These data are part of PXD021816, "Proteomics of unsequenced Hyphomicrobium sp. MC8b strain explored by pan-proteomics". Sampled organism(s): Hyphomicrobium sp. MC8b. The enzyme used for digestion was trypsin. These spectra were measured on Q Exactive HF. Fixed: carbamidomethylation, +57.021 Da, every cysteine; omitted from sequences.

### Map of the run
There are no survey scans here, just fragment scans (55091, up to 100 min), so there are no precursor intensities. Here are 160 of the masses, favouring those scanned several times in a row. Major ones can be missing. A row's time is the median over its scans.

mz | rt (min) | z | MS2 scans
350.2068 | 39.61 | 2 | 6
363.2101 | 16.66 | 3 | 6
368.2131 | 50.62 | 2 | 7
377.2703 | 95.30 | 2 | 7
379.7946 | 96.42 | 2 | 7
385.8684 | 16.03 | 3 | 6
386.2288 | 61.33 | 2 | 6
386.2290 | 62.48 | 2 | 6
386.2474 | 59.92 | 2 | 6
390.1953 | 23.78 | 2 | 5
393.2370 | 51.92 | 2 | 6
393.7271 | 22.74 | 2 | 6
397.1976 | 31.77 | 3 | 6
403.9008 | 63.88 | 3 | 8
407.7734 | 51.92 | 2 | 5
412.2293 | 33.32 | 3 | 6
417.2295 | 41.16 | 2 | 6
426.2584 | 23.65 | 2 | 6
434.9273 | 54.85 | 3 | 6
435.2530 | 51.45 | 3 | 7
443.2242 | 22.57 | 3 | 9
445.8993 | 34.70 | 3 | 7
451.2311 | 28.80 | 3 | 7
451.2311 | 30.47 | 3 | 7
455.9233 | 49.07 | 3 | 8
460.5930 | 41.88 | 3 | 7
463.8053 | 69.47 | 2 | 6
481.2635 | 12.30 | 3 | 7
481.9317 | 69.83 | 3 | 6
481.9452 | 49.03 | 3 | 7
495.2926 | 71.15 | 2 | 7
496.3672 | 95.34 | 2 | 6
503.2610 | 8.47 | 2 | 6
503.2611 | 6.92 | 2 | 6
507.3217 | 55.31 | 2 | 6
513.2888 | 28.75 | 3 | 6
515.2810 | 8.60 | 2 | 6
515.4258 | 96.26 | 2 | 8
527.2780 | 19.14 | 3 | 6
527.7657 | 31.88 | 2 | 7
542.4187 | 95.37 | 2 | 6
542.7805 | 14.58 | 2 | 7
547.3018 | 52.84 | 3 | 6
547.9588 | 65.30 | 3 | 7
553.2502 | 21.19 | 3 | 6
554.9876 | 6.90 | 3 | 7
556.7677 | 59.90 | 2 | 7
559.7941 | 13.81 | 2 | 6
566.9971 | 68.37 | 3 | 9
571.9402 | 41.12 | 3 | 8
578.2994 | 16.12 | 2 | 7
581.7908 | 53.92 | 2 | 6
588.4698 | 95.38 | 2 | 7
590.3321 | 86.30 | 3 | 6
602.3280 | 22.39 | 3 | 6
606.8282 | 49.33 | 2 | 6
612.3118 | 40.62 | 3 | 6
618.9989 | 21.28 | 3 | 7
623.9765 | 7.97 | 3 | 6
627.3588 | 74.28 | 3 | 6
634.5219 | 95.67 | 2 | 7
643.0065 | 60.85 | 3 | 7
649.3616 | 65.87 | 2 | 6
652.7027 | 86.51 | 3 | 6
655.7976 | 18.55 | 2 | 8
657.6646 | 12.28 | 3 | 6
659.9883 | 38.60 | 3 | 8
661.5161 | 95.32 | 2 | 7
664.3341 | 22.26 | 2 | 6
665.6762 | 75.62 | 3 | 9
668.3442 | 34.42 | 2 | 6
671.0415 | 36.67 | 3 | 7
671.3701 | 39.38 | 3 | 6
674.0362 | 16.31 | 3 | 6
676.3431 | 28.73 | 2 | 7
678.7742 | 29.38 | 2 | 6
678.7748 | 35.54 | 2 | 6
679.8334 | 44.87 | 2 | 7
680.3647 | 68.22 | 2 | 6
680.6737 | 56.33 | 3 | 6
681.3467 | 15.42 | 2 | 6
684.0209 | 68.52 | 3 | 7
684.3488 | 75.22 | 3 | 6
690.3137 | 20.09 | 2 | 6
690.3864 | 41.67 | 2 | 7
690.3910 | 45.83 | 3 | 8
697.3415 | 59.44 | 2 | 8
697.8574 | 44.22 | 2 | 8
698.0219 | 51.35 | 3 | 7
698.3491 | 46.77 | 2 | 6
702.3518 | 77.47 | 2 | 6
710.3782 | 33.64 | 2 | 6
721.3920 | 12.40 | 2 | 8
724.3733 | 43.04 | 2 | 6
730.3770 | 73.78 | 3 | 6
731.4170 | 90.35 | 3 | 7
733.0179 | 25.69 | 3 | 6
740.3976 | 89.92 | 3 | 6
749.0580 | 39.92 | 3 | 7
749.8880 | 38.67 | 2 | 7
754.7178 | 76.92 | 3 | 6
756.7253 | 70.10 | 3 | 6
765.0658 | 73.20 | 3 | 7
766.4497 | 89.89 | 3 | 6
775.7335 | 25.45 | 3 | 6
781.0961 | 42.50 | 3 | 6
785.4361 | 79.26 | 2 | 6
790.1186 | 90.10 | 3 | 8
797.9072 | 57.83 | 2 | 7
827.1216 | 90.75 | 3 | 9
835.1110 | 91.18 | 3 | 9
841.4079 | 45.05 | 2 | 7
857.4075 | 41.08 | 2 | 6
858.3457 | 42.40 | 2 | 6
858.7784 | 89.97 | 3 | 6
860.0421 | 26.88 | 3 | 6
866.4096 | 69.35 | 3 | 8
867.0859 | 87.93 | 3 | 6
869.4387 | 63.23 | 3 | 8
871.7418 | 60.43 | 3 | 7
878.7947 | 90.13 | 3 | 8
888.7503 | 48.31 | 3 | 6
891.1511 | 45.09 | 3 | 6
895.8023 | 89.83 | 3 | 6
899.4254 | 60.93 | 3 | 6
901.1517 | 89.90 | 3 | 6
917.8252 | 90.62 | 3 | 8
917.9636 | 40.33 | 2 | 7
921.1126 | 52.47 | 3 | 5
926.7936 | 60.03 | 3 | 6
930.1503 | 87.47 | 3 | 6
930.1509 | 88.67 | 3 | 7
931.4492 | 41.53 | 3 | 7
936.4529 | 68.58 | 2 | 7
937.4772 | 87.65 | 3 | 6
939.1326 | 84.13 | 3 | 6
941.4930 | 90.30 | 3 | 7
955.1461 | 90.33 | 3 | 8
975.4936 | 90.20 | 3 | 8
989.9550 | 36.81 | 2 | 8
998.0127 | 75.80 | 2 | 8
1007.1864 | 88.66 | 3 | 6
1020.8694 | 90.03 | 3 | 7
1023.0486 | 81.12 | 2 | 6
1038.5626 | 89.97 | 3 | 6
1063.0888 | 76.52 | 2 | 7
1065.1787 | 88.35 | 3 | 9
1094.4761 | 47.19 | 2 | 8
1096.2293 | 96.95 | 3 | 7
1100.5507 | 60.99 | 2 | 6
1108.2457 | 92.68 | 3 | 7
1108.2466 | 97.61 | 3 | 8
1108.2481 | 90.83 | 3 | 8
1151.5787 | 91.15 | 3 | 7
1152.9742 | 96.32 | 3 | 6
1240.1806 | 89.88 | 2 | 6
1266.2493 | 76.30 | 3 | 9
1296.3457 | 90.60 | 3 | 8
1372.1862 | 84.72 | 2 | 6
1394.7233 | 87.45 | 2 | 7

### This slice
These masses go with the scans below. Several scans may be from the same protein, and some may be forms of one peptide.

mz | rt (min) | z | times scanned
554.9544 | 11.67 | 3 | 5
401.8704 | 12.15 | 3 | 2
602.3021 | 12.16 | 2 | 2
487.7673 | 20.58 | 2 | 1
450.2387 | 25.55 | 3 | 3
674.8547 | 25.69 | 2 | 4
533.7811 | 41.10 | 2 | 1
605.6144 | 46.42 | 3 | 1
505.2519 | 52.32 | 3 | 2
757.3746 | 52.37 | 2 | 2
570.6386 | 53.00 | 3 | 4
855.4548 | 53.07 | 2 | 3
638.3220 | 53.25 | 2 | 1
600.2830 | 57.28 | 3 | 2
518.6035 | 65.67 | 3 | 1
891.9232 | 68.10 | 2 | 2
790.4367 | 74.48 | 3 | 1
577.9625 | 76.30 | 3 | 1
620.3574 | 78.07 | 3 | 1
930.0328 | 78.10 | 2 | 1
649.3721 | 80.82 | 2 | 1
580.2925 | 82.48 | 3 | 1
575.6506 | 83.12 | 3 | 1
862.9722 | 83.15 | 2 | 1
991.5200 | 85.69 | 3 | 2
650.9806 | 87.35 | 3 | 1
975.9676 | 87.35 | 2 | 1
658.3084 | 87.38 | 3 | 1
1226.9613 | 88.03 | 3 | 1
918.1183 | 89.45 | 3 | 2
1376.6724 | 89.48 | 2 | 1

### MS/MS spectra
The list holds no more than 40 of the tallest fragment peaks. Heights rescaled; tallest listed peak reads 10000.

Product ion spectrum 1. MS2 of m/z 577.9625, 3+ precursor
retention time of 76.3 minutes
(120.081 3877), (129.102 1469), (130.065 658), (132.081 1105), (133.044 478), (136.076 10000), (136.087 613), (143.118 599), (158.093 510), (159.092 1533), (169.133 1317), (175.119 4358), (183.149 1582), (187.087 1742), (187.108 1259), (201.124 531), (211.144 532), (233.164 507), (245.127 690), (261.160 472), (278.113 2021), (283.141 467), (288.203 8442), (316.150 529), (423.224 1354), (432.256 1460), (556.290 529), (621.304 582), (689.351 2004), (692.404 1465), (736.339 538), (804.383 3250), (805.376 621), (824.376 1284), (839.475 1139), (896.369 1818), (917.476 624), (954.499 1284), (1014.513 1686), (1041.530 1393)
Marked peaks: 120.081 -> imm F, 136.076 -> imm Y, 158.093 -> y(1)-NH3, 175.119 -> y(1), 183.149 -> int PI-CO, 211.144 -> int PI, 245.127 -> int FP, 278.113 -> b(3), 288.203 -> y(2), 423.224 -> int PPID, 556.290 -> y(10)++, 621.304 -> b(6), 689.351 -> y(6), 804.383 -> y(7), 917.476 -> y(8), 1014.513 -> y(9)
Plausible peptides:
  GGYFPVPPIDSAQDIR (0.99)
Protein: Glutamine synthetase (SAMN04488557_1075, A0A1I7N2D0, Hyphomicrobium facile)
Apparently also in the isolation window: LSDFLFVASR [z=2] - 201.124 -> b(2), 316.150 -> b(3), 432.256 -> y(4), 692.404 -> y(6), 839.475 -> y(7), 954.499 -> y(8), 1041.530 -> y(9)

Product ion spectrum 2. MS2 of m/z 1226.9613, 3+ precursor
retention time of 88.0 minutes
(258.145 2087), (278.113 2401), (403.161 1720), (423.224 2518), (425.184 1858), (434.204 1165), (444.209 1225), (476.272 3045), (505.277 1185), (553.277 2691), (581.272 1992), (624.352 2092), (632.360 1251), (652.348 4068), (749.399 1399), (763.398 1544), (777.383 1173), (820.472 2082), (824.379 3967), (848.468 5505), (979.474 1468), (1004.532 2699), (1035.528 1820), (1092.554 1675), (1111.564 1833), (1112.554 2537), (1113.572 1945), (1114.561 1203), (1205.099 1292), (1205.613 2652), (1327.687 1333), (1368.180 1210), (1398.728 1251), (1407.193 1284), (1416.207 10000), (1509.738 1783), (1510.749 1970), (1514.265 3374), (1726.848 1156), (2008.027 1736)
Marked peaks: 278.113 -> int GGY, 423.224 -> int PPID, 505.277 -> b(5), 624.352 -> a(6), 652.348 -> b(6), 749.399 -> b(7), 763.398 -> y(7), 820.472 -> a(8), 848.468 -> b(8), 979.474 -> y(9), 1004.532 -> y(18)++, 1092.554 -> y(10), 1205.099 -> y(22)++, 1407.193 -> y(26)-H2O++, 1416.207 -> y(26)++, 1514.265 -> y(28)++, 2008.027 -> y(18)
Plausible peptides:
  VKGGYFPVPPIDSAQDIRSEMLSVLSEM(ox)GVAVE(me)K (0.20)
  VKGGYFPVPPIDSAQDIRSEMLSVLSE(me)M(ox)GVAVEK (0.10)
  other (0.70)
Same sequence; the site is what is uncertain.
Protein: Glutamine synthetase (SAMN04488557_1075, A0A1I7N2D0, Hyphomicrobium facile), if the peptide is right

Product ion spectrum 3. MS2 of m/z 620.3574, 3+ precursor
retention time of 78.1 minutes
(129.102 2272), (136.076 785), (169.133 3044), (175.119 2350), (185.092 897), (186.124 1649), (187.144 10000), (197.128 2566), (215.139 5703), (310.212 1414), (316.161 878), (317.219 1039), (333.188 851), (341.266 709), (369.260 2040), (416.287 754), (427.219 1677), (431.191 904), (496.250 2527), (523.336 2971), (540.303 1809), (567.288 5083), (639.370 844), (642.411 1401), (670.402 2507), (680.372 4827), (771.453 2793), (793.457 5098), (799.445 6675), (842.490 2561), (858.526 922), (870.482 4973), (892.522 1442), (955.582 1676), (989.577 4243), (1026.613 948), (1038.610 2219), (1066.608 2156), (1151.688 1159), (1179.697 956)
Marked peaks: 136.076 -> imm Y, 169.133 -> int VP-CO, 175.119 -> y(1), 197.128 -> int VP, 310.212 -> int LVP, 316.161 -> y(3)-NH3, 333.188 -> y(3), 341.266 -> a(3), 369.260 -> b(3), 431.191 -> int PGFE, 496.250 -> y(4), 523.336 -> b(5), 567.288 -> y(5), 642.411 -> a(6), 670.402 -> b(6), 680.372 -> y(6), 771.453 -> a(7), 793.457 -> y(7), 799.445 -> b(7), 842.490 -> a(8), 870.482 -> b(8), 892.522 -> y(8), 989.577 -> y(9), 1038.610 -> a(10), 1066.608 -> b(10), 1151.688 -> a(11), 1179.697 -> b(11)
Plausible peptides:
  RLVPGFEAPVLLAYSAR (0.99)
Protein: Glutamine synthetase (SAMN04488557_1075, A0A1I7N2D0, Hyphomicrobium facile)

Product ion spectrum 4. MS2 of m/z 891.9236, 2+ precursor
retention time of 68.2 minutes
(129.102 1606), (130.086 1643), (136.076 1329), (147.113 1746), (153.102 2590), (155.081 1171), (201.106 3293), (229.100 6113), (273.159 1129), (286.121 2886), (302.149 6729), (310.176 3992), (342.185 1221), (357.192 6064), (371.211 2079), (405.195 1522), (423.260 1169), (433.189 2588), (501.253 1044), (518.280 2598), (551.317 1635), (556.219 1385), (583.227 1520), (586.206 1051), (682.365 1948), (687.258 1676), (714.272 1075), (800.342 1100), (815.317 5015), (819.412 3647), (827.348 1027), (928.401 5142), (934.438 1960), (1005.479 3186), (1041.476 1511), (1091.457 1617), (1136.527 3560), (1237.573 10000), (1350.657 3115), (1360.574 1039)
Marked peaks: 129.102 -> y(1)-H2O, 130.086 -> y(1)-NH3, 136.076 -> imm Y, 147.113 -> y(1), 155.081 -> int GP, 201.106 -> int PM-CO, 229.100 -> int PM, 286.121 -> int GPM, 302.149 -> b(3), 310.176 -> y(2), 342.185 -> int PMI, 405.195 -> a(4), 423.260 -> y(3), 433.189 -> b(4), 551.317 -> y(4), 682.365 -> y(5), 819.412 -> y(6), 934.438 -> y(7), 1005.479 -> y(8), 1136.527 -> y(9), 1237.573 -> y(10), 1350.657 -> y(11), 1360.574 -> b(12)
Plausible peptides:
  FGPMITMADHMQIYK (0.99)
Protein: Glutamine synthetase (SAMN04488557_1075, A0A1I7N2D0, Hyphomicrobium facile)

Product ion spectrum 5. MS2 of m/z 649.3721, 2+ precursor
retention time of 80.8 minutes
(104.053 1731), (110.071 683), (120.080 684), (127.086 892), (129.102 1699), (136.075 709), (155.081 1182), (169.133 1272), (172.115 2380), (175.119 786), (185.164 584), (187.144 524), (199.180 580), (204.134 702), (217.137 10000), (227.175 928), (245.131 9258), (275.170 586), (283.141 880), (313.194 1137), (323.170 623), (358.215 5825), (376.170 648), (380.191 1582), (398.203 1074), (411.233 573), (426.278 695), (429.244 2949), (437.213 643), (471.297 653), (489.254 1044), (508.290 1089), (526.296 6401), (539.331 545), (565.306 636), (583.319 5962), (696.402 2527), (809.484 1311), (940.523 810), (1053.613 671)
Marked peaks: 104.053 -> imm M, 127.086 -> int GP-CO, 129.102 -> y(1)-H2O, 155.081 -> int GP, 199.180 -> int IL-CO, 204.134 -> y(2), 217.137 -> a(2), 227.175 -> int IL, 245.131 -> b(2), 275.170 -> y(3), 283.141 -> int PGAG, 323.170 -> int PPGA, 358.215 -> b(3), 380.191 -> int PPGAG, 429.244 -> y(5), 471.297 -> int ILML, 489.254 -> b(4), 526.296 -> y(6), 583.319 -> y(7), 696.402 -> y(8), 809.484 -> y(9), 940.523 -> y(10), 1053.613 -> y(11)
Plausible peptides:
  MILMLLGPPGAGK (0.99)
Protein: Adenylate kinase (adk, A0A1I7NCN8, Hyphomicrobium facile)

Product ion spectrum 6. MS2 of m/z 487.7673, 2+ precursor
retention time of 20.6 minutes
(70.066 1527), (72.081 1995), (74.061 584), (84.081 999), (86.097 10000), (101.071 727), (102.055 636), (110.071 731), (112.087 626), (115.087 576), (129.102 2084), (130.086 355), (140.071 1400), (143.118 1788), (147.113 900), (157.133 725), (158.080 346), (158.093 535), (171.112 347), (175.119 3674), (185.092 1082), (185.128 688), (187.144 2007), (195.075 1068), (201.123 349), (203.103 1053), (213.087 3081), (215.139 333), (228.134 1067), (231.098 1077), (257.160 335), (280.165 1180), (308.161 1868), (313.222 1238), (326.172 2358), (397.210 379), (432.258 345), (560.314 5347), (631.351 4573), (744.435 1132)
Marked peaks: 72.081 -> imm V, 74.061 -> imm T, 86.097 -> imm L/I, 102.055 -> a(1), 112.087 -> imm R-NH3, 157.133 -> int IA-CO, 158.093 -> y(1)-NH3, 175.119 -> y(1), 185.128 -> int IA, 187.144 -> int TI-CO, 201.123 -> int TV, 203.103 -> a(2), 213.087 -> b(2)-H2O, 215.139 -> int TI, 231.098 -> b(2), 257.160 -> y(2)-NH3, 326.172 -> b(3)-H2O, 397.210 -> b(4)-H2O, 432.258 -> y(4), 560.314 -> y(6), 631.351 -> y(7), 744.435 -> y(8)
Plausible peptides:
  ETIAAGGTVR (0.60)
  ETLAAGGTVR (0.35)
Leucine and isoleucine cannot be told apart here.
Protein: Adenylate kinase (adk, A0A1I7NCN8, Hyphomicrobium facile)

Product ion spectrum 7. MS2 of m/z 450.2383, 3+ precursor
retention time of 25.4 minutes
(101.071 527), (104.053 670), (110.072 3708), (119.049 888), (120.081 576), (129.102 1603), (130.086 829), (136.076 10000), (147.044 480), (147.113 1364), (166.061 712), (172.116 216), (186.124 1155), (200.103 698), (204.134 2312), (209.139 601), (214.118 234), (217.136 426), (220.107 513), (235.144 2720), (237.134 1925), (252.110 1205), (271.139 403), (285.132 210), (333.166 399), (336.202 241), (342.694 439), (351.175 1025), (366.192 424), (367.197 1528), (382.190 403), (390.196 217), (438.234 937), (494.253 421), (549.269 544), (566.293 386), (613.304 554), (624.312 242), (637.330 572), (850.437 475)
Marked peaks: 101.071 -> imm Q, 110.072 -> imm H, 129.102 -> y(1)-H2O, 130.086 -> y(1)-NH3, 136.076 -> imm Y, 147.113 -> y(1), 186.124 -> y(2)-H2O, 200.103 -> int AQ, 204.134 -> y(2), 209.139 -> int VH-CO, 214.118 -> int NV, 235.144 -> a(2), 237.134 -> int VH, 252.110 -> int HN, 271.139 -> int AQA, 336.202 -> int VVH, 351.175 -> int VHN, 367.197 -> y(3), 438.234 -> y(4), 494.253 -> y(9)++, 549.269 -> y(5)-NH3, 566.293 -> y(5), 613.304 -> b(5), 637.330 -> y(6), 850.437 -> y(8)
Plausible peptides:
  YVVHNVAQAYGK (0.99)
Protein: Glutamine synthetase (SAMN04488557_1075, A0A1I7N2D0, Hyphomicrobium facile)

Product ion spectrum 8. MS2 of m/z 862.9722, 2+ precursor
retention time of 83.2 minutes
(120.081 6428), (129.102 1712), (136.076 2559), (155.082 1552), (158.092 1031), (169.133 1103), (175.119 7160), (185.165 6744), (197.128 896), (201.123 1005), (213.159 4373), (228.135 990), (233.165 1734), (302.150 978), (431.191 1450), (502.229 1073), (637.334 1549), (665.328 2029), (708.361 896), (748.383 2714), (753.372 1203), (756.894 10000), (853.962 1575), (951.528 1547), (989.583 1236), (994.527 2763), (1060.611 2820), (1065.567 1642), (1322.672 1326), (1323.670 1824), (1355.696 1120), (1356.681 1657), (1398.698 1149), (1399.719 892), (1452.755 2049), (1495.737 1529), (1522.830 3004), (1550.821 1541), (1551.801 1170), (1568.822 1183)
Marked peaks: 120.081 -> imm F, 136.076 -> imm Y, 155.082 -> int PG, 158.092 -> y(1)-NH3, 169.133 -> int VP-CO, 175.119 -> y(1), 185.165 -> a(2), 197.128 -> int VP, 213.159 -> b(2), 302.150 -> int PGF, 637.334 -> a(6), 665.328 -> b(6), 708.361 -> y(13)++, 748.383 -> y(14)-NH3++, 756.894 -> y(14)++, 853.962 -> precursor-H2O++, 989.583 -> y(9), 1060.611 -> y(10), 1398.698 -> y(13)-NH3, 1522.830 -> a(15), 1550.821 -> b(15)
Plausible peptides:
  LVPGFEAPVLLAYSAR + a sodium ion in place of a proton (+21.982 Da) (site open) (0.40)
  other (0.60)
Protein: Glutamine synthetase (SAMN04488557_1075, A0A1I7N2D0, Hyphomicrobium facile), if the peptide is right

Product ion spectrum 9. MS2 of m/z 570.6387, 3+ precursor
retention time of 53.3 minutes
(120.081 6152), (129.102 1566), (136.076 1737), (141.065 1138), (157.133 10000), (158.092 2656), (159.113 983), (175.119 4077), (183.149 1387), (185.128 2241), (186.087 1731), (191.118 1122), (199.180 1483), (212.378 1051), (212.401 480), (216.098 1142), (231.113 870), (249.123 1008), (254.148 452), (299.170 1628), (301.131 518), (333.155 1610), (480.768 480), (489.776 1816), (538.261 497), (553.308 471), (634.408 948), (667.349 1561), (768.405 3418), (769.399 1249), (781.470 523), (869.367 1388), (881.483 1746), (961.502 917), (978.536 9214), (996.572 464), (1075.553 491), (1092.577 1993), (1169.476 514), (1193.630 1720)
Marked peaks: 120.081 -> imm F, 136.076 -> imm Y, 157.133 -> a(2), 158.092 -> y(1)-NH3, 175.119 -> y(1), 185.128 -> b(2), 186.087 -> int NA, 216.098 -> int TN, 231.113 -> int FT-H2O, 249.123 -> int FT, 299.170 -> b(3), 333.155 -> int NAF, 480.768 -> y(8)-H2O++, 489.776 -> y(8)++, 553.308 -> y(4), 667.349 -> y(5), 768.405 -> y(6), 881.483 -> y(7), 961.502 -> y(8)-NH3, 978.536 -> y(8), 1075.553 -> y(9)-NH3, 1092.577 -> y(9), 1193.630 -> y(10)
Plausible peptides:
  AINAFTNPLTNSYKR (0.99)
Protein: Glutamine synthetase (SAMN04488557_1075, A0A1I7N2D0, Hyphomicrobium facile)

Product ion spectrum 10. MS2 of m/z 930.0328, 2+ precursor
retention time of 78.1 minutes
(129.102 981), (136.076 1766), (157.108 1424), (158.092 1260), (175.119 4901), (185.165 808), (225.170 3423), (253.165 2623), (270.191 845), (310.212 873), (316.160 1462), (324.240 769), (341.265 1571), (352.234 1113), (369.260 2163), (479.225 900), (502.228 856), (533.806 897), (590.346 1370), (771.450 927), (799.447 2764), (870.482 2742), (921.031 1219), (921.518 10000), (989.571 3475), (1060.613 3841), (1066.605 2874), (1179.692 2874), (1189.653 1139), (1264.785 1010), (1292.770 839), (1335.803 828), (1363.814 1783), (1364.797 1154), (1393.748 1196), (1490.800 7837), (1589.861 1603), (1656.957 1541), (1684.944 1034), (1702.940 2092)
The same neutral mass as scan 3, in a different charge state and at about the same time. The peaks in common include scan 3's b(3), b(7), b(8), b(10), b(11), y(1) and y(9).
Marked peaks: 136.076 -> imm Y, 157.108 -> y(1)-H2O, 158.092 -> y(1)-NH3, 175.119 -> y(1), 253.165 -> b(2)-NH3, 270.191 -> b(2), 310.212 -> int LVP, 316.160 -> y(3)-NH3, 341.265 -> a(3), 352.234 -> b(3)-NH3, 369.260 -> b(3), 479.225 -> y(4)-NH3, 502.228 -> int PGFEA, 533.806 -> b(10)++, 590.346 -> b(11)++, 771.450 -> a(7), 799.447 -> b(7), 870.482 -> b(8), 921.031 -> precursor-H2O++, 921.518 -> precursor-NH3++, 989.571 -> y(9), 1060.613 -> y(10), 1066.605 -> b(10), 1179.692 -> b(11), 1189.653 -> y(11), 1292.770 -> b(12), 1363.814 -> b(13), 1393.748 -> y(13), 1490.800 -> y(14), 1589.861 -> y(15), 1684.944 -> b(16), 1702.940 -> y(16)
Plausible peptides:
  RLVPGFEAPVLLAYSAR (0.99)
Protein: Glutamine synthetase (SAMN04488557_1075, A0A1I7N2D0, Hyphomicrobium facile)

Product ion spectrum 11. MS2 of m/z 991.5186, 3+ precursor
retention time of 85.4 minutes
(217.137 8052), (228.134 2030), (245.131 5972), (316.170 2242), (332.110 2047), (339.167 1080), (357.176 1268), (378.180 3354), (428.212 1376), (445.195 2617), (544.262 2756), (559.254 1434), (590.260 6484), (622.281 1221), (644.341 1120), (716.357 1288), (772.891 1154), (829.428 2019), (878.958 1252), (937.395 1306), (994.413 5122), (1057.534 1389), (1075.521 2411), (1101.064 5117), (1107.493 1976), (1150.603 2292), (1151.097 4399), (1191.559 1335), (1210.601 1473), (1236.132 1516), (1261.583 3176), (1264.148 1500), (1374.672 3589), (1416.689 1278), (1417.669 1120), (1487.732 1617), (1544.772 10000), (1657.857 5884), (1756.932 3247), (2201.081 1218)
Marked peaks: 217.137 -> a(2), 228.134 -> int GGL, 245.131 -> b(2), 316.170 -> b(3), 332.110 -> int SDE, 357.176 -> int EGGL, 378.180 -> y(3), 445.195 -> int SDEI, 559.254 -> b(6), 590.260 -> y(5), 622.281 -> y(11)-H2O++, 772.891 -> y(14)++, 829.428 -> y(15)++, 878.958 -> y(16)++, 1057.534 -> y(19)++, 1075.521 -> y(9), 1101.064 -> y(20)++, 1150.603 -> y(21)++, 1151.097 -> y(21)++ M+1, 1261.583 -> y(11), 1264.148 -> y(24)++, 1374.672 -> y(12), 1487.732 -> y(13), 1544.772 -> y(14), 1657.857 -> y(15), 1756.932 -> y(16), 2201.081 -> y(20)
Plausible peptides:
  IMAEGGLVSDEIVIGIIADRISEPDCAK via the M+1 peak (0.90)
Protein: Adenylate kinase (adk, A0A1I7NCN8, Hyphomicrobium facile)

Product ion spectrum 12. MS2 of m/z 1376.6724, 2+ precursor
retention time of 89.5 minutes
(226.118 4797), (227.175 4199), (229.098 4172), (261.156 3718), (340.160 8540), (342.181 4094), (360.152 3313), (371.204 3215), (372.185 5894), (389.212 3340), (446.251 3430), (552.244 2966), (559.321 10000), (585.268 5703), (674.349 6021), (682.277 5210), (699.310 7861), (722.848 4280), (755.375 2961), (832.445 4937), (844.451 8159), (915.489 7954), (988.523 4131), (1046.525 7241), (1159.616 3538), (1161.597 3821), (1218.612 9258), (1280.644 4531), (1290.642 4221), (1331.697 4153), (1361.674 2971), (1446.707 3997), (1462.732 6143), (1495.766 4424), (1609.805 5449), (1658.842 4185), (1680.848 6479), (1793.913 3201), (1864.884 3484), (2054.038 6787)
Marked peaks: 226.118 -> int PGA, 261.156 -> y(2), 340.160 -> int PGAN, 360.152 -> b(3), 371.204 -> y(3)-H2O, 372.185 -> y(3)-NH3, 389.212 -> y(3), 552.244 -> int PDPGAN, 559.321 -> y(5), 585.268 -> b(6), 674.349 -> y(6), 682.277 -> b(7)-NH3, 699.310 -> b(7), 844.451 -> y(8), 915.489 -> y(9), 1046.525 -> y(10), 1159.616 -> y(11), 1290.642 -> y(12), 1361.674 -> y(13), 1462.732 -> y(14), 1609.805 -> y(15), 1680.848 -> y(16), 1793.913 -> y(17), 2054.038 -> y(19)
Plausible peptides:
  FPDPGANPYLAFTAMLMAGLDGIQNK (0.99)
Protein: Glutamine synthetase (SAMN04488557_1075, A0A1I7N2D0, Hyphomicrobium facile)

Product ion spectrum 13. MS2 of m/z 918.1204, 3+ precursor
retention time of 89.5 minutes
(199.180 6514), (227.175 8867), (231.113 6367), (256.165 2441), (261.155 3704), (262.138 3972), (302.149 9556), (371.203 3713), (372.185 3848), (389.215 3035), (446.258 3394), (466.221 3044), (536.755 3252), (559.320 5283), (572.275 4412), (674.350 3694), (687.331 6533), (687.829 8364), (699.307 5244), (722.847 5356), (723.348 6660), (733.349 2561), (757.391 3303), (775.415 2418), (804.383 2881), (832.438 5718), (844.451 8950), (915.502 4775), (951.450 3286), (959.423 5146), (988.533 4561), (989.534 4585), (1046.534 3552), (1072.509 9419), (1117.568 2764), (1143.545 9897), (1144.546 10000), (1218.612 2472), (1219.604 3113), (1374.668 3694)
The same neutral mass as scan 12, at another charge and at about the same time. Recurring here: scan 12's b(7), y(2), y(3), y(5), y(6), y(8) and y(10).
Marked peaks: 261.155 -> y(2), 371.203 -> y(3)-H2O, 372.185 -> y(3)-NH3, 389.215 -> y(3), 559.320 -> y(5), 674.350 -> y(6), 699.307 -> b(7), 844.451 -> y(8), 959.423 -> b(9), 1046.534 -> y(10), 1072.509 -> b(10), 1143.545 -> b(11), 1144.546 -> b(11) M+1
Plausible peptides:
  FPDPGANPYLAFTAMLMAGLDGIQNK (0.90)
Protein: Glutamine synthetase (SAMN04488557_1075, A0A1I7N2D0, Hyphomicrobium facile)

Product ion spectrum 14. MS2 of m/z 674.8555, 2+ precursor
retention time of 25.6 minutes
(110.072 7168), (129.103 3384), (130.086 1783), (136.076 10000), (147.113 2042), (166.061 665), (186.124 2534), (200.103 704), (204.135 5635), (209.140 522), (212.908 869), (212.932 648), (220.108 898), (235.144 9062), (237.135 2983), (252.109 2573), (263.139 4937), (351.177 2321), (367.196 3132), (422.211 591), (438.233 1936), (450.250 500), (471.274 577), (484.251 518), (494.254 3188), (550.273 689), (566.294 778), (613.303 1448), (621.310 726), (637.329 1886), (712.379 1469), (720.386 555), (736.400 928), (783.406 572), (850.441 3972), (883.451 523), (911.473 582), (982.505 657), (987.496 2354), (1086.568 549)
Same neutral mass as scan 7, at another charge and at about the same time. Recurring here: that scan's y(1), y(2), y(3), y(4), y(5), y(6), y(8) and y(9)++.
Marked peaks: 110.072 -> imm H, 129.103 -> y(1)-H2O, 130.086 -> y(1)-NH3, 136.076 -> imm Y, 147.113 -> y(1), 186.124 -> y(2)-H2O, 200.103 -> int AQ, 204.135 -> y(2), 209.140 -> int VH-CO, 235.144 -> a(2), 237.135 -> int VH, 252.109 -> int HN, 263.139 -> b(2), 351.177 -> int VHN, 367.196 -> y(3), 422.211 -> int HNVA, 438.233 -> y(4), 494.254 -> y(9)++, 566.294 -> y(5), 613.303 -> b(5), 637.329 -> y(6), 712.379 -> b(6), 736.400 -> y(7), 783.406 -> b(7), 850.441 -> y(8), 911.473 -> b(8), 982.505 -> b(9), 987.496 -> y(9), 1086.568 -> y(10)
Plausible peptides:
  YVVHNVAQAYGK (0.99)
Protein: Glutamine synthetase (SAMN04488557_1075, A0A1I7N2D0, Hyphomicrobium facile)

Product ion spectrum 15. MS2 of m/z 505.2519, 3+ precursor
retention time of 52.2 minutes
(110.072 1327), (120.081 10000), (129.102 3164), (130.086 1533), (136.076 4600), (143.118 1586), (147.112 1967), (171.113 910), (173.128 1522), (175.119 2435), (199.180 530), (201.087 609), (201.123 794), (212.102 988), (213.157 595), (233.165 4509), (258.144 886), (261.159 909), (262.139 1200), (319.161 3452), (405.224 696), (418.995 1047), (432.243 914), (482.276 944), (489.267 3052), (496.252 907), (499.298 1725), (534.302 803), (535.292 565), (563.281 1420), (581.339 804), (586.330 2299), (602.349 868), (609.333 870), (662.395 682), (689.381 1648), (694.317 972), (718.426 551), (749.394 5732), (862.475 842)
Marked peaks: 129.102 -> y(1)-H2O, 130.086 -> y(1)-NH3, 136.076 -> imm Y, 147.112 -> y(1), 258.144 -> int SLG, 262.139 -> y(2), 319.161 -> y(3), 432.243 -> y(4), 489.267 -> y(5), 563.281 -> b(5), 602.349 -> y(6), 689.381 -> y(7), 694.317 -> b(6)
Plausible peptides:
  KAEAYMMSLGIGDK (0.50)
  KAEAYMMSLGLGDK (0.50)
Leucine and isoleucine cannot be told apart here.
Protein: Glutamine synthetase (SAMN04488557_1075, A0A1I7N2D0, Hyphomicrobium facile)

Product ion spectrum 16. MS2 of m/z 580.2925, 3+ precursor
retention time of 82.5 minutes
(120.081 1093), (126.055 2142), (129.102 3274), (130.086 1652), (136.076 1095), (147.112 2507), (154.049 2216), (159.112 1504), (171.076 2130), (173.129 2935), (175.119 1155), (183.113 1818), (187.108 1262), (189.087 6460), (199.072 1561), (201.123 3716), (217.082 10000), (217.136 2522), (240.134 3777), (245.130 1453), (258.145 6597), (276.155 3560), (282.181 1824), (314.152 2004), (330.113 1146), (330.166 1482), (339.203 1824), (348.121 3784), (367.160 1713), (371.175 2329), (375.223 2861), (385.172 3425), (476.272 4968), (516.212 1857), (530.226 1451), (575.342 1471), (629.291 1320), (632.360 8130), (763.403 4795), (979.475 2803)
Marked peaks: -
Plausible peptides: unassigned

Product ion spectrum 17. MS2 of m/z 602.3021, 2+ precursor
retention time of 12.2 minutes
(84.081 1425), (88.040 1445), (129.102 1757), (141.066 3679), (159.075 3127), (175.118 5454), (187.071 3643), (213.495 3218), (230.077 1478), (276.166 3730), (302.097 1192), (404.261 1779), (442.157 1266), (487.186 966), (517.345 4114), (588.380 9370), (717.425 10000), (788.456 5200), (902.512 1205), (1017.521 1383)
Marked peaks: 84.081 -> imm K-NH3, 88.040 -> imm D, 159.075 -> a(2), 175.118 -> y(1), 187.071 -> b(2), 230.077 -> int DN, 276.166 -> y(2), 302.097 -> b(3), 404.261 -> y(3), 517.345 -> y(4), 588.380 -> y(5), 717.425 -> y(6), 788.456 -> y(7), 902.512 -> y(8), 1017.521 -> y(9)
Plausible peptides:
  ADDNAEALKTR (0.99)
Protein: Adenylate kinase (adk, A0A1I7NCN8, Hyphomicrobium facile)

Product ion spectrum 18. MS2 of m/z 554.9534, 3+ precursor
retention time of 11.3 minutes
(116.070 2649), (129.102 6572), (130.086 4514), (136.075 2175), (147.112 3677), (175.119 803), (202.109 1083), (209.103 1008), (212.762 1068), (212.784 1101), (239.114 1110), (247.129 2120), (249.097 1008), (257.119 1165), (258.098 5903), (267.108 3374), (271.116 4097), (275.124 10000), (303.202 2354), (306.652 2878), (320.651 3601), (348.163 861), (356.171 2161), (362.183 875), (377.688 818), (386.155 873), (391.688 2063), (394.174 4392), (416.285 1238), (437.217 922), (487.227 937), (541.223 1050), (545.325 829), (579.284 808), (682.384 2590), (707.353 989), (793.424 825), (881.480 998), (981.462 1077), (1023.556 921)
Marked peaks: 129.102 -> y(1)-H2O, 130.086 -> y(1)-NH3, 147.112 -> y(1), 239.114 -> int HE-CO, 247.129 -> a(2), 249.097 -> int HE-H2O, 267.108 -> int HE, 271.116 -> b(4)++, 275.124 -> b(2), 303.202 -> y(3), 320.651 -> b(5)++, 356.171 -> b(6)++, 391.688 -> b(7)++, 394.174 -> b(3)-H2O, 416.285 -> y(4), 541.223 -> b(4), 545.325 -> y(5), 682.384 -> y(6), 793.424 -> y(7)-NH3, 881.480 -> y(8), 981.462 -> b(9), 1023.556 -> y(10)
Plausible peptides:
  HHHEVAAAQHELGVK (0.99)
Protein: Glutamine synthetase (SAMN04488557_1075, A0A1I7N2D0, Hyphomicrobium facile)

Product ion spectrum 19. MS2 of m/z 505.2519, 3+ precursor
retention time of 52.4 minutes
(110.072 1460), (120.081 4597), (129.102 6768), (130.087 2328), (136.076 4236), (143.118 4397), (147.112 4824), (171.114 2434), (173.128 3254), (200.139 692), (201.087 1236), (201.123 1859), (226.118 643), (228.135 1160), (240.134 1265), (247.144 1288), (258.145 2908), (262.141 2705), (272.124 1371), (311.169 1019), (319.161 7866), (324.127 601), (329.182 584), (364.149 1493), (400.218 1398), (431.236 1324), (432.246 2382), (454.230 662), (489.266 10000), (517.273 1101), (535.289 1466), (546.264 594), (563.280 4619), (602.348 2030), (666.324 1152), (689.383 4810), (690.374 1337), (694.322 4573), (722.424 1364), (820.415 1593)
Marked peaks: 129.102 -> y(1)-H2O, 130.087 -> y(1)-NH3, 136.076 -> imm Y, 143.118 -> int LG-CO, 147.112 -> y(1), 171.114 -> int LG, 173.128 -> int SL-CO, 200.139 -> b(2), 201.087 -> int AE, 201.123 -> int SL, 228.135 -> int GIG, 240.134 -> int SLG-H2O, 258.145 -> int SLG, 262.141 -> y(2), 272.124 -> int AEA, 311.169 -> b(3)-H2O, 319.161 -> y(3), 329.182 -> b(3), 364.149 -> int EAY, 400.218 -> b(4), 432.246 -> y(4), 489.266 -> y(5), 535.289 -> a(5), 563.280 -> b(5), 602.348 -> y(6), 666.324 -> a(6), 689.383 -> y(7), 694.322 -> b(6), 820.415 -> y(8)
Plausible peptides:
  KAEAYMMSLGIGDK (0.50)
  KAEAYMMSLGLGDK (0.50)
Leucine and isoleucine cannot be told apart here.
Protein: Glutamine synthetase (SAMN04488557_1075, A0A1I7N2D0, Hyphomicrobium facile)

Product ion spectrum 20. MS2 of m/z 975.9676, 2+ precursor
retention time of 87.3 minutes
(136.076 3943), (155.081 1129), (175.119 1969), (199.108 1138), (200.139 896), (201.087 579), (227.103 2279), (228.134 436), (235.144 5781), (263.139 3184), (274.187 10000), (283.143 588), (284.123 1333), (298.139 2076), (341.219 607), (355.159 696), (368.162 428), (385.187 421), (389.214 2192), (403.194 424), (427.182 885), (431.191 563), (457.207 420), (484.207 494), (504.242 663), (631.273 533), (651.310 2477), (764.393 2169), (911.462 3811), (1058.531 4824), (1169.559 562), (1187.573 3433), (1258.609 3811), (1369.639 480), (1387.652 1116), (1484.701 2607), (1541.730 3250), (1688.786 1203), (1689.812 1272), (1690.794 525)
Marked peaks: 136.076 -> imm Y, 155.081 -> int GP, 175.119 -> y(1), 199.108 -> int PE-CO, 201.087 -> int EA, 227.103 -> int PE, 235.144 -> a(2), 263.139 -> b(2), 274.187 -> y(2), 284.123 -> int GPE, 298.139 -> int PEA, 355.159 -> int GPEA, 368.162 -> int YFG, 389.214 -> y(3), 427.182 -> int PEAE, 431.191 -> int FGPE, 504.242 -> y(4), 651.310 -> y(5), 764.393 -> y(6), 911.462 -> y(7), 1058.531 -> y(8), 1169.559 -> y(9)-H2O, 1187.573 -> y(9), 1258.609 -> y(10), 1369.639 -> y(11)-H2O, 1387.652 -> y(11), 1484.701 -> y(12), 1541.730 -> y(13), 1688.786 -> y(14)
Plausible peptides:
  VYFGPEAEFFIFDDVR (0.99)
Protein: Glutamine synthetase (SAMN04488557_1075, A0A1I7N2D0, Hyphomicrobium facile)

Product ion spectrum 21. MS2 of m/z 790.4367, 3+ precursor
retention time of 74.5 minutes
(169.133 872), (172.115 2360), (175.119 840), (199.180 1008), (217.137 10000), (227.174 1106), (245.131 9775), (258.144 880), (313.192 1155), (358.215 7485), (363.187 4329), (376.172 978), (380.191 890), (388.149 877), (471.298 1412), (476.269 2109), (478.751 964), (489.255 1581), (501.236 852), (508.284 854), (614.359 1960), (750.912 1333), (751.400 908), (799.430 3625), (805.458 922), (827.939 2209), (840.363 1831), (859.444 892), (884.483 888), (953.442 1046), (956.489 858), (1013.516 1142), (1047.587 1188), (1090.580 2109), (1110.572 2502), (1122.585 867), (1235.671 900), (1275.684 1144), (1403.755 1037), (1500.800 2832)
Relative to scan 5, this peptide measures about 1071.56 Da heavier. Shared peaks include scan 5's b(2), b(3) and b(4). Shifted by that mass: scan 5's y(2) to 1275.684 (y(12) here), y(5) to 1500.800 (y(15) here).
Marked peaks: 199.180 -> int IL-CO, 217.137 -> a(2), 227.174 -> int IL, 245.131 -> b(2), 258.144 -> y(2)-H2O, 358.215 -> b(3), 363.187 -> y(3), 380.191 -> int PPGAG, 471.298 -> int ILML, 476.269 -> y(4), 489.255 -> b(4), 508.284 -> int PPGAGK, 750.912 -> y(15)++, 799.430 -> y(16)++, 827.939 -> y(17)++, 884.483 -> y(18)++, 1047.587 -> b(21)++, 1090.580 -> y(10), 1275.684 -> y(12), 1403.755 -> y(14), 1500.800 -> y(15)
Plausible peptides:
  MILMLLGPPGAGKGTQSQLISEK (0.99)
Protein: a variant or close relative of Adenylate kinase (adk, A0A1I7NCN8, Hyphomicrobium facile)

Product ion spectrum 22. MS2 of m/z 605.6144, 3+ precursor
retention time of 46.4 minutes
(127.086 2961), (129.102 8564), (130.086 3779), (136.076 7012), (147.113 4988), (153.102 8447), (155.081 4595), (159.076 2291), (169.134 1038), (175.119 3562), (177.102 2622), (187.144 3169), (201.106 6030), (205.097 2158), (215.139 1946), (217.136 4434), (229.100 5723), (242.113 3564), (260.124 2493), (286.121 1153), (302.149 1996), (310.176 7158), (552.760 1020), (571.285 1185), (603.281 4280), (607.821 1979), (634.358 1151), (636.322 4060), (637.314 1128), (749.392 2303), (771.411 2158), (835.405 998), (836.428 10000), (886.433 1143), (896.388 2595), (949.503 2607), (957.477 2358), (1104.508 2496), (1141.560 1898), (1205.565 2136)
Compared with scan 4, this peptide measures about 31.99 Da heavier. Shared peaks include scan 4's b(3), y(1) and y(2).
Marked peaks: 129.102 -> y(1)-H2O, 130.086 -> y(1)-NH3, 136.076 -> imm Y, 147.113 -> y(1), 177.102 -> a(2), 205.097 -> b(2), 286.121 -> int GPM, 302.149 -> b(3), 310.176 -> y(2), 634.358 -> y(5)-CH4SO, 771.411 -> y(6)-CH4SO, 835.405 -> y(6), 957.477 -> y(8)-CH4SO, 1104.508 -> y(9)-CH4SO, 1205.565 -> y(10)-CH4SO
Plausible peptides:
  FGPMITM(ox)ADHM(ox)QIYK (0.70)
  FGPM(ox)ITMADHM(ox)QIYK (0.15)
  FGPM(ox)ITM(ox)ADHMQIYK (0.10)
Same sequence; the site is what is uncertain.
Protein: Glutamine synthetase (SAMN04488557_1075, A0A1I7N2D0, Hyphomicrobium facile)

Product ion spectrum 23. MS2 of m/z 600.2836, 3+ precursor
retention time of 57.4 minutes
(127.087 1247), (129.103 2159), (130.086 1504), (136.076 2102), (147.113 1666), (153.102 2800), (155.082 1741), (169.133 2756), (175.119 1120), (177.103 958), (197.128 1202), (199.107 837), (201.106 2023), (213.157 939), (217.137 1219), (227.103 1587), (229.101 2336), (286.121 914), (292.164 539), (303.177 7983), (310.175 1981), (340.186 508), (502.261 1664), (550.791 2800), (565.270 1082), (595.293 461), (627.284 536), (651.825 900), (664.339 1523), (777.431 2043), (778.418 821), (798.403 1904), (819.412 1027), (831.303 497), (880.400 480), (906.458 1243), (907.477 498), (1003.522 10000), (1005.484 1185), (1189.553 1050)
Relative to scan 4, the neutral mass is about 16.00 Da heavier. Recurring here: that scan's y(1), y(2), y(6) and y(8).
Marked peaks: 129.103 -> y(1)-H2O, 130.086 -> y(1)-NH3, 136.076 -> imm Y, 147.113 -> y(1), 177.103 -> a(2), 292.164 -> y(2)-H2O, 310.175 -> y(2), 627.284 -> y(10)++, 819.412 -> y(6), 1005.484 -> y(8)
Plausible peptides:
  FGPMITM(ox)ADHMQIYK (0.85)
  other (0.15)
Protein: Glutamine synthetase (SAMN04488557_1075, A0A1I7N2D0, Hyphomicrobium facile)

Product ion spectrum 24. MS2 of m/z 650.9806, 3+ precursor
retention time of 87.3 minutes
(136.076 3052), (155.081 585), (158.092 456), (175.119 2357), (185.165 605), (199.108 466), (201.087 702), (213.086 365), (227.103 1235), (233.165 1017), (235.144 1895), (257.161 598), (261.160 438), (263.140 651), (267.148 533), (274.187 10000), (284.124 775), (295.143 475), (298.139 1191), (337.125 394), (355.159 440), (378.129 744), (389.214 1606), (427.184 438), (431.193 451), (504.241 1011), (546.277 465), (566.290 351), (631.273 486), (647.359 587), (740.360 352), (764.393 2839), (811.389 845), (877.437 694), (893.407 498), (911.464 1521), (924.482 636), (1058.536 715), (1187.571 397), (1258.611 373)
The same neutral mass as scan 20, at another charge and at about the same time. The peaks in common include scan 20's y(2), y(3), y(4), y(6), y(7), y(8), y(9) and y(10).
Marked peaks: 136.076 -> imm Y, 155.081 -> int GP, 158.092 -> y(1)-NH3, 175.119 -> y(1), 199.108 -> int PE-CO, 201.087 -> int EA, 227.103 -> int PE, 233.165 -> int FI-CO, 235.144 -> a(2), 257.161 -> y(2)-NH3, 261.160 -> int FI, 263.140 -> b(2), 267.148 -> int FF-CO, 274.187 -> y(2), 284.124 -> int GPE, 295.143 -> int FF, 298.139 -> int PEA, 355.159 -> int GPEA, 378.129 -> int FDD, 389.214 -> y(3), 427.184 -> int PEAE, 431.193 -> int FGPE, 504.241 -> y(4), 546.277 -> b(5)-H2O, 764.393 -> y(6), 893.407 -> b(8), 911.464 -> y(7), 1058.536 -> y(8), 1187.571 -> y(9), 1258.611 -> y(10)
Plausible peptides:
  VYFGPEAEFFIFDDVR (0.99)
Protein: Glutamine synthetase (SAMN04488557_1075, A0A1I7N2D0, Hyphomicrobium facile)

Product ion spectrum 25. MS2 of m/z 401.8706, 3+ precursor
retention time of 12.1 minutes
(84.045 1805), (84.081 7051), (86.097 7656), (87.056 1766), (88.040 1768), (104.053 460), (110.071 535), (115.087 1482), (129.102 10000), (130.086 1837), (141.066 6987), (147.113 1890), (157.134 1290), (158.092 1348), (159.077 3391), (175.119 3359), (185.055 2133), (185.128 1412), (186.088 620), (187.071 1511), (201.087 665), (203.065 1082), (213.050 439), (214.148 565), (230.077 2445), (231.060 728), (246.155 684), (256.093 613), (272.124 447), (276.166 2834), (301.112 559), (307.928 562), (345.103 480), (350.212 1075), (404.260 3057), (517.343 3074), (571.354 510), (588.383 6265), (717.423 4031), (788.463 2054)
The same neutral mass as scan 17, in a different charge state and at about the same time. Shared peaks include scan 17's b(2), y(1), y(2), y(3), y(4), y(5), y(6) and y(7).
Marked peaks: 84.045 -> imm E-H2O, 84.081 -> imm K-NH3, 86.097 -> imm L/I, 87.056 -> imm N, 88.040 -> imm D, 157.134 -> int AL-CO, 158.092 -> y(1)-NH3, 159.077 -> a(2), 175.119 -> y(1), 185.128 -> int AL, 186.088 -> int NA, 187.071 -> b(2), 201.087 -> int AE, 203.065 -> int DD-CO, 230.077 -> int DN, 231.060 -> int DD, 272.124 -> int AEA, 276.166 -> y(2), 301.112 -> int DNA, 345.103 -> int DDN, 350.212 -> y(6)-H2O++, 404.260 -> y(3), 517.343 -> y(4), 571.354 -> y(5)-NH3, 588.383 -> y(5), 717.423 -> y(6), 788.463 -> y(7)
Plausible peptides:
  ADDNAEALKTR (0.99)
Protein: Adenylate kinase (adk, A0A1I7NCN8, Hyphomicrobium facile)

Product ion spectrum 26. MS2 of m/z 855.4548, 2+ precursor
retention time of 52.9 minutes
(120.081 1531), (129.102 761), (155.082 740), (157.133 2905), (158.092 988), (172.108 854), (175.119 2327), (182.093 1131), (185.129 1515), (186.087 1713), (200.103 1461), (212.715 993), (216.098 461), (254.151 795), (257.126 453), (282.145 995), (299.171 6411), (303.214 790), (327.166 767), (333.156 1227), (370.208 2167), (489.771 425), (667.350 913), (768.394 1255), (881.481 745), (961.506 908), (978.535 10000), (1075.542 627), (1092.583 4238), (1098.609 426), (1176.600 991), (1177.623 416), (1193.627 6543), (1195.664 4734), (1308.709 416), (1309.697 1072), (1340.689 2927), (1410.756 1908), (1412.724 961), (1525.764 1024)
The same neutral mass as scan 9, at another charge and at about the same time. Recurring here: scan 9's y(1), y(5), y(6), y(7), y(8), y(8)++, y(9) and y(10).
Marked peaks: 120.081 -> imm F, 157.133 -> a(2), 158.092 -> y(1)-NH3, 175.119 -> y(1), 185.129 -> b(2), 186.087 -> int NA, 216.098 -> int TN, 282.145 -> b(3)-NH3, 299.171 -> b(3), 303.214 -> y(2), 333.156 -> int NAF, 370.208 -> b(4), 489.771 -> y(8)++, 667.350 -> y(5), 768.394 -> y(6), 881.481 -> y(7), 961.506 -> y(8)-NH3, 978.535 -> y(8), 1075.542 -> y(9)-NH3, 1092.583 -> y(9), 1176.600 -> y(10)-NH3, 1193.627 -> y(10), 1340.689 -> y(11), 1525.764 -> y(13)
Plausible peptides:
  AINAFTNPLTNSYKR (0.99)
Protein: Glutamine synthetase (SAMN04488557_1075, A0A1I7N2D0, Hyphomicrobium facile)

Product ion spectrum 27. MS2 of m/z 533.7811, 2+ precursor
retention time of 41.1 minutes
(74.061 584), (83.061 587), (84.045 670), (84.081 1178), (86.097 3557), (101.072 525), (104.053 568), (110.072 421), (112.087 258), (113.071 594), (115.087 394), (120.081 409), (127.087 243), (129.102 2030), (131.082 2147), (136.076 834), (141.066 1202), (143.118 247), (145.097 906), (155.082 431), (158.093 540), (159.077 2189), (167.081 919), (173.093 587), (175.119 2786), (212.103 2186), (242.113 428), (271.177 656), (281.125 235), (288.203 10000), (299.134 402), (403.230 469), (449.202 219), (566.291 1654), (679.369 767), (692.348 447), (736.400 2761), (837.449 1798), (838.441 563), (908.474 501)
Marked peaks: 74.061 -> imm T, 86.097 -> imm L/I, 112.087 -> imm R-NH3, 131.082 -> a(2), 136.076 -> imm Y, 141.066 -> b(2)-H2O, 145.097 -> int AT-CO, 155.082 -> int AT-H2O, 158.093 -> y(1)-NH3, 159.077 -> b(2), 173.093 -> int AT, 175.119 -> y(1), 212.103 -> b(3)-H2O, 271.177 -> y(2)-NH3, 288.203 -> y(2), 403.230 -> y(3), 449.202 -> int GIYD, 566.291 -> y(4), 736.400 -> y(6), 837.449 -> y(7)
Plausible peptides:
  ASATGIYDIR (0.99)

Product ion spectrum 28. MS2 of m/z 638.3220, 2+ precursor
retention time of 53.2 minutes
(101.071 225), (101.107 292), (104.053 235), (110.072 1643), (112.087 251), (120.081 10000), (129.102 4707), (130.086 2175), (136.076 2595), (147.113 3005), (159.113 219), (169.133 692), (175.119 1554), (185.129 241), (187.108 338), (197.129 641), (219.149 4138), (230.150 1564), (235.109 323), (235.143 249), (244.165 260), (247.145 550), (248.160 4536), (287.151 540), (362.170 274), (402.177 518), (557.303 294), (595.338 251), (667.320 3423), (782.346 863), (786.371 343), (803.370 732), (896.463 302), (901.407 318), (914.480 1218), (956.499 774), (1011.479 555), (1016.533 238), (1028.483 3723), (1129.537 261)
Marked peaks: 101.107 -> imm K, 112.087 -> imm R-NH3, 120.081 -> imm F, 129.102 -> y(1)-H2O, 130.086 -> y(1)-NH3, 147.113 -> y(1), 219.149 -> a(2), 230.150 -> y(2)-H2O, 247.145 -> b(2), 248.160 -> y(2), 362.170 -> b(3), 896.463 -> y(7)-H2O, 914.480 -> y(7), 1011.479 -> y(8)-H2O, 1028.483 -> b(8), 1129.537 -> b(9)
Plausible peptides:
  FVDFRFTDTK (0.90)
Protein: Glutamine synthetase (SAMN04488557_1075, A0A1I7N2D0, Hyphomicrobium facile)

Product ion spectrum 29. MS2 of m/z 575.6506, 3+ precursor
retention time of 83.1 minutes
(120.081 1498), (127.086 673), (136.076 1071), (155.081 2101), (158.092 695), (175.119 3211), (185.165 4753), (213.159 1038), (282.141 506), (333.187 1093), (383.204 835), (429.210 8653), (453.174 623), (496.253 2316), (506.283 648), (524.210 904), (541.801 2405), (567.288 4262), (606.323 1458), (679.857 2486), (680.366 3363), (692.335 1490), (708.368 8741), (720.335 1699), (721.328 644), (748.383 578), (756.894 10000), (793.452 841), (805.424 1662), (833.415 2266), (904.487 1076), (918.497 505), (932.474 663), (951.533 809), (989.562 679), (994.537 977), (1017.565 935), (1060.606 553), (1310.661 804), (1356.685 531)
Against scan 3, this peptide measures about 134.12 Da lighter. The peaks in common include scan 3's y(1), y(3), y(4), y(5), y(6) and y(7). Shifted by that mass: that scan's b(10) to 932.474 (b(9) here).
Marked peaks: 120.081 -> imm F, 127.086 -> int PG-CO, 136.076 -> imm Y, 155.081 -> int PG, 158.092 -> y(1)-NH3, 175.119 -> y(1), 185.165 -> a(2), 213.159 -> b(2), 333.187 -> y(3), 453.174 -> int PGFE(na), 496.253 -> y(4), 524.210 -> int PGFE(na)A, 567.288 -> y(5), 606.323 -> y(11)++, 679.857 -> y(12)++, 680.366 -> y(6), 708.368 -> y(13)++, 748.383 -> y(14)-NH3++, 756.894 -> y(14)++, 793.452 -> y(7), 805.424 -> a(8), 833.415 -> b(8), 904.487 -> a(9), 932.474 -> b(9), 1060.606 -> y(10)
Plausible peptides:
  LVPGFEAPVLLAYSAR with a sodium ion in place of a proton (+21.982 Da) (unlocalised) (0.90)
Protein: Glutamine synthetase (SAMN04488557_1075, A0A1I7N2D0, Hyphomicrobium facile)

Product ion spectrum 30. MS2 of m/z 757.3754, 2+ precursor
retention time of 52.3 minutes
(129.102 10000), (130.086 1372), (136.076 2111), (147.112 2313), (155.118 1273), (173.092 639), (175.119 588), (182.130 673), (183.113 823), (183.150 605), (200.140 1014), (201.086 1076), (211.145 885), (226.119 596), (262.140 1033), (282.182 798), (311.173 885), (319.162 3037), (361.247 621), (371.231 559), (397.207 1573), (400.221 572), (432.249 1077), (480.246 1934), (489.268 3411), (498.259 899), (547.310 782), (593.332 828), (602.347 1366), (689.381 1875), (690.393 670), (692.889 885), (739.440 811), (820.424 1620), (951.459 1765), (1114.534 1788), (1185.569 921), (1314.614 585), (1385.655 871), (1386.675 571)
Marked peaks: 129.102 -> y(1)-H2O, 130.086 -> y(1)-NH3, 136.076 -> imm Y, 147.112 -> y(1), 173.092 -> int AE-CO, 182.130 -> b(2)-H2O, 183.113 -> b(2)-NH3, 200.140 -> b(2), 201.086 -> int AE, 262.140 -> y(2), 311.173 -> b(3)-H2O, 319.162 -> y(3), 371.231 -> int SLGI, 400.221 -> b(4), 432.249 -> y(4), 489.268 -> y(5), 602.347 -> y(6), 689.381 -> y(7), 820.424 -> y(8), 951.459 -> y(9), 1114.534 -> y(10), 1185.569 -> y(11), 1314.614 -> y(12), 1385.655 -> y(13)
Plausible peptides:
  KAEAYMMSLGIGDK (0.50)
  KAEAYMMSLGLGDK (0.50)
Leucine and isoleucine cannot be told apart here.
Protein: Glutamine synthetase (SAMN04488557_1075, A0A1I7N2D0, Hyphomicrobium facile)

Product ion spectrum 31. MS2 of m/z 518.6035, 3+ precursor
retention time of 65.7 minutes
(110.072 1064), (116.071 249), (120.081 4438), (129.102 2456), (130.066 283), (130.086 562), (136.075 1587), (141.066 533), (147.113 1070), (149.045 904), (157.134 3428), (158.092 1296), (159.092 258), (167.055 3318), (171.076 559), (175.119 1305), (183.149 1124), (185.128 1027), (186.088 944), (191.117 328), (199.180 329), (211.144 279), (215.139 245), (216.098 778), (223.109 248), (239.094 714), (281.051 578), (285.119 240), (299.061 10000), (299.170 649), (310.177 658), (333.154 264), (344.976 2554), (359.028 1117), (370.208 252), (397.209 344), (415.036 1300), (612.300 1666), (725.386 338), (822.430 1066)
Against scan 9, the neutral mass is about 156.11 Da lighter. The peaks in common include that scan's b(2) and b(3). Moved by the same mass: that scan's y(4) to 397.209 (y(3) here), y(6) to 612.300 (y(5) here), y(7) to 725.386 (y(6) here), y(8) to 822.430 (y(7) here).
Marked peaks: 120.081 -> imm F, 129.102 -> y(1)-H2O, 130.086 -> y(1)-NH3, 136.075 -> imm Y, 147.113 -> y(1), 157.134 -> a(2), 185.128 -> b(2), 299.170 -> b(3), 310.177 -> y(2), 333.154 -> int NAF, 370.208 -> b(4), 397.209 -> y(3), 612.300 -> y(5), 725.386 -> y(6), 822.430 -> y(7)
Plausible peptides:
  AINAFTNPLTNSYK (0.99)
Protein: Glutamine synthetase (SAMN04488557_1075, A0A1I7N2D0, Hyphomicrobium facile)

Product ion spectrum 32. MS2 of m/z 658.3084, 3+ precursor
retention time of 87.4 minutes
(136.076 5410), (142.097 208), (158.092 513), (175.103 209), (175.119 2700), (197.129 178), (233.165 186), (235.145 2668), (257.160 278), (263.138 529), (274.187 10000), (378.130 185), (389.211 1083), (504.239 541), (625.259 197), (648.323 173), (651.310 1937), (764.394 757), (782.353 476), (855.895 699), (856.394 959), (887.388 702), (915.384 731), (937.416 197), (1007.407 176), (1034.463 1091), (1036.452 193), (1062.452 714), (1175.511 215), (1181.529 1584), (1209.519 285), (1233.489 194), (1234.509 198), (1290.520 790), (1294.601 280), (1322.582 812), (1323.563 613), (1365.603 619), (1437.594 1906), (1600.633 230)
Against scan 20, this peptide measures about 21.98 Da heavier. Shared peaks include scan 20's b(2), y(1), y(2), y(3), y(4), y(5) and y(6).
Marked peaks: 136.076 -> imm Y, 158.092 -> y(1)-NH3, 175.119 -> y(1), 235.145 -> a(2), 257.160 -> y(2)-NH3, 263.138 -> b(2), 274.187 -> y(2), 378.130 -> int FDD, 389.211 -> y(3), 504.239 -> y(4), 651.310 -> y(5), 764.394 -> y(6), 782.353 -> y(13)++, 855.895 -> y(14)++, 856.394 -> y(14)++ M+1, 887.388 -> a(8), 915.384 -> b(8), 937.416 -> y(15)++, 1034.463 -> a(9), 1062.452 -> b(9), 1181.529 -> a(10), 1209.519 -> b(10)
Plausible peptides:
  VYFGPEAEFFIFDDVR + a sodium ion in place of a proton (+21.982 Da) (site open) (0.90)
Protein: Glutamine synthetase (SAMN04488557_1075, A0A1I7N2D0, Hyphomicrobium facile)

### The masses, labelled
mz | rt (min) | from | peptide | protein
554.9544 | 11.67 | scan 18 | HHHEVAAAQHELGVK | Glutamine synthetase (A0A1I7N2D0)
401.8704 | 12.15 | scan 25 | ADDNAEALKTR | adk
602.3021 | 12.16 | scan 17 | ADDNAEALKTR | adk
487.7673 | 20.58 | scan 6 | ETIAAGGTVR (I or L uncertain) | adk
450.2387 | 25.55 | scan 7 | YVVHNVAQAYGK | Glutamine synthetase (A0A1I7N2D0)
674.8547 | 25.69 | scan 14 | YVVHNVAQAYGK | Glutamine synthetase (A0A1I7N2D0)
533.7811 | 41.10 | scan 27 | ASATGIYDIR | -
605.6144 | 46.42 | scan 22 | FGPMITM(ox)ADHM(ox)QIYK (site uncertain) | Glutamine synthetase (A0A1I7N2D0)
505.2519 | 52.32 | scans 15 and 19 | KAEAYMMSLGIGDK (I or L uncertain) | Glutamine synthetase (A0A1I7N2D0)
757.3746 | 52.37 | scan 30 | KAEAYMMSLGIGDK (I or L uncertain) | Glutamine synthetase (A0A1I7N2D0)
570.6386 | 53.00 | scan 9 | AINAFTNPLTNSYKR | Glutamine synthetase (A0A1I7N2D0)
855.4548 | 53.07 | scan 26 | AINAFTNPLTNSYKR | Glutamine synthetase (A0A1I7N2D0)
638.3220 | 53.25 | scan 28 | FVDFRFTDTK | Glutamine synthetase (A0A1I7N2D0)
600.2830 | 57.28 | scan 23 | FGPMITM(ox)ADHMQIYK | Glutamine synthetase (A0A1I7N2D0)
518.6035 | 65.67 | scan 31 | AINAFTNPLTNSYK | Glutamine synthetase (A0A1I7N2D0)
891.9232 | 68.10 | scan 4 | FGPMITMADHMQIYK | Glutamine synthetase (A0A1I7N2D0)
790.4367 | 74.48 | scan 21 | MILMLLGPPGAGKGTQSQLISEK | a variant or close relative of adk
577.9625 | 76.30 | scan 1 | GGYFPVPPIDSAQDIR | Glutamine synthetase (A0A1I7N2D0)
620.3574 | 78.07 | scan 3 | RLVPGFEAPVLLAYSAR | Glutamine synthetase (A0A1I7N2D0)
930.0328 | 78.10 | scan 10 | RLVPGFEAPVLLAYSAR | Glutamine synthetase (A0A1I7N2D0)
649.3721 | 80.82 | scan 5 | MILMLLGPPGAGK | adk
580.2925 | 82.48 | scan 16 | unassigned | -
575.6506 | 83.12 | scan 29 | LVPGFEAPVLLAYSAR with a sodium ion in place of a proton (+21.982 Da); the site is not settled | Glutamine synthetase (A0A1I7N2D0)
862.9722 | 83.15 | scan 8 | LVPGFEAPVLLAYSAR and a sodium ion in place of a proton (+21.982 Da), position not fixed by the fragments (only a guess) | Glutamine synthetase (A0A1I7N2D0), if the peptide is right
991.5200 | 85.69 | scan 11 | IMAEGGLVSDEIVIGIIADRISEPDCAK via the M+1 peak | adk
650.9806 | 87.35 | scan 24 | VYFGPEAEFFIFDDVR | Glutamine synthetase (A0A1I7N2D0)
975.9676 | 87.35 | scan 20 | VYFGPEAEFFIFDDVR | Glutamine synthetase (A0A1I7N2D0)
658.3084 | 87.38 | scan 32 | VYFGPEAEFFIFDDVR with a sodium ion in place of a proton (+21.982 Da) (unlocalised) | Glutamine synthetase (A0A1I7N2D0)
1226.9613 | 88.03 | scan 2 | VKGGYFPVPPIDSAQDIRSEMLSVLSEM(ox)GVAVE(me)K (only a guess) | Glutamine synthetase (A0A1I7N2D0), if the peptide is right
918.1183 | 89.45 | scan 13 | FPDPGANPYLAFTAMLMAGLDGIQNK | Glutamine synthetase (A0A1I7N2D0)
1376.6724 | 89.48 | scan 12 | FPDPGANPYLAFTAMLMAGLDGIQNK | Glutamine synthetase (A0A1I7N2D0)

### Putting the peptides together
- Scans 1, 3, 4, 7, 9, 10, 12, 13, 14, 15, 18, 19, 20, 22, 23, 24, 26, 28, 29, 30, 31 and 32: 12 peptides of Glutamine synthetase (SAMN04488557_1075, A0A1I7N2D0, Hyphomicrobium facile). These scans cover residues 18-27, 112-141, 179-194, 211-252, 308-338 and 361-386 of its 469 residues. Scans 2 and 8 may belong here too.
- Scans 5, 6, 11, 17, 21 and 25: 5 peptides of Adenylate kinase (adk, A0A1I7NCN8, Hyphomicrobium facile) or of its close relatives.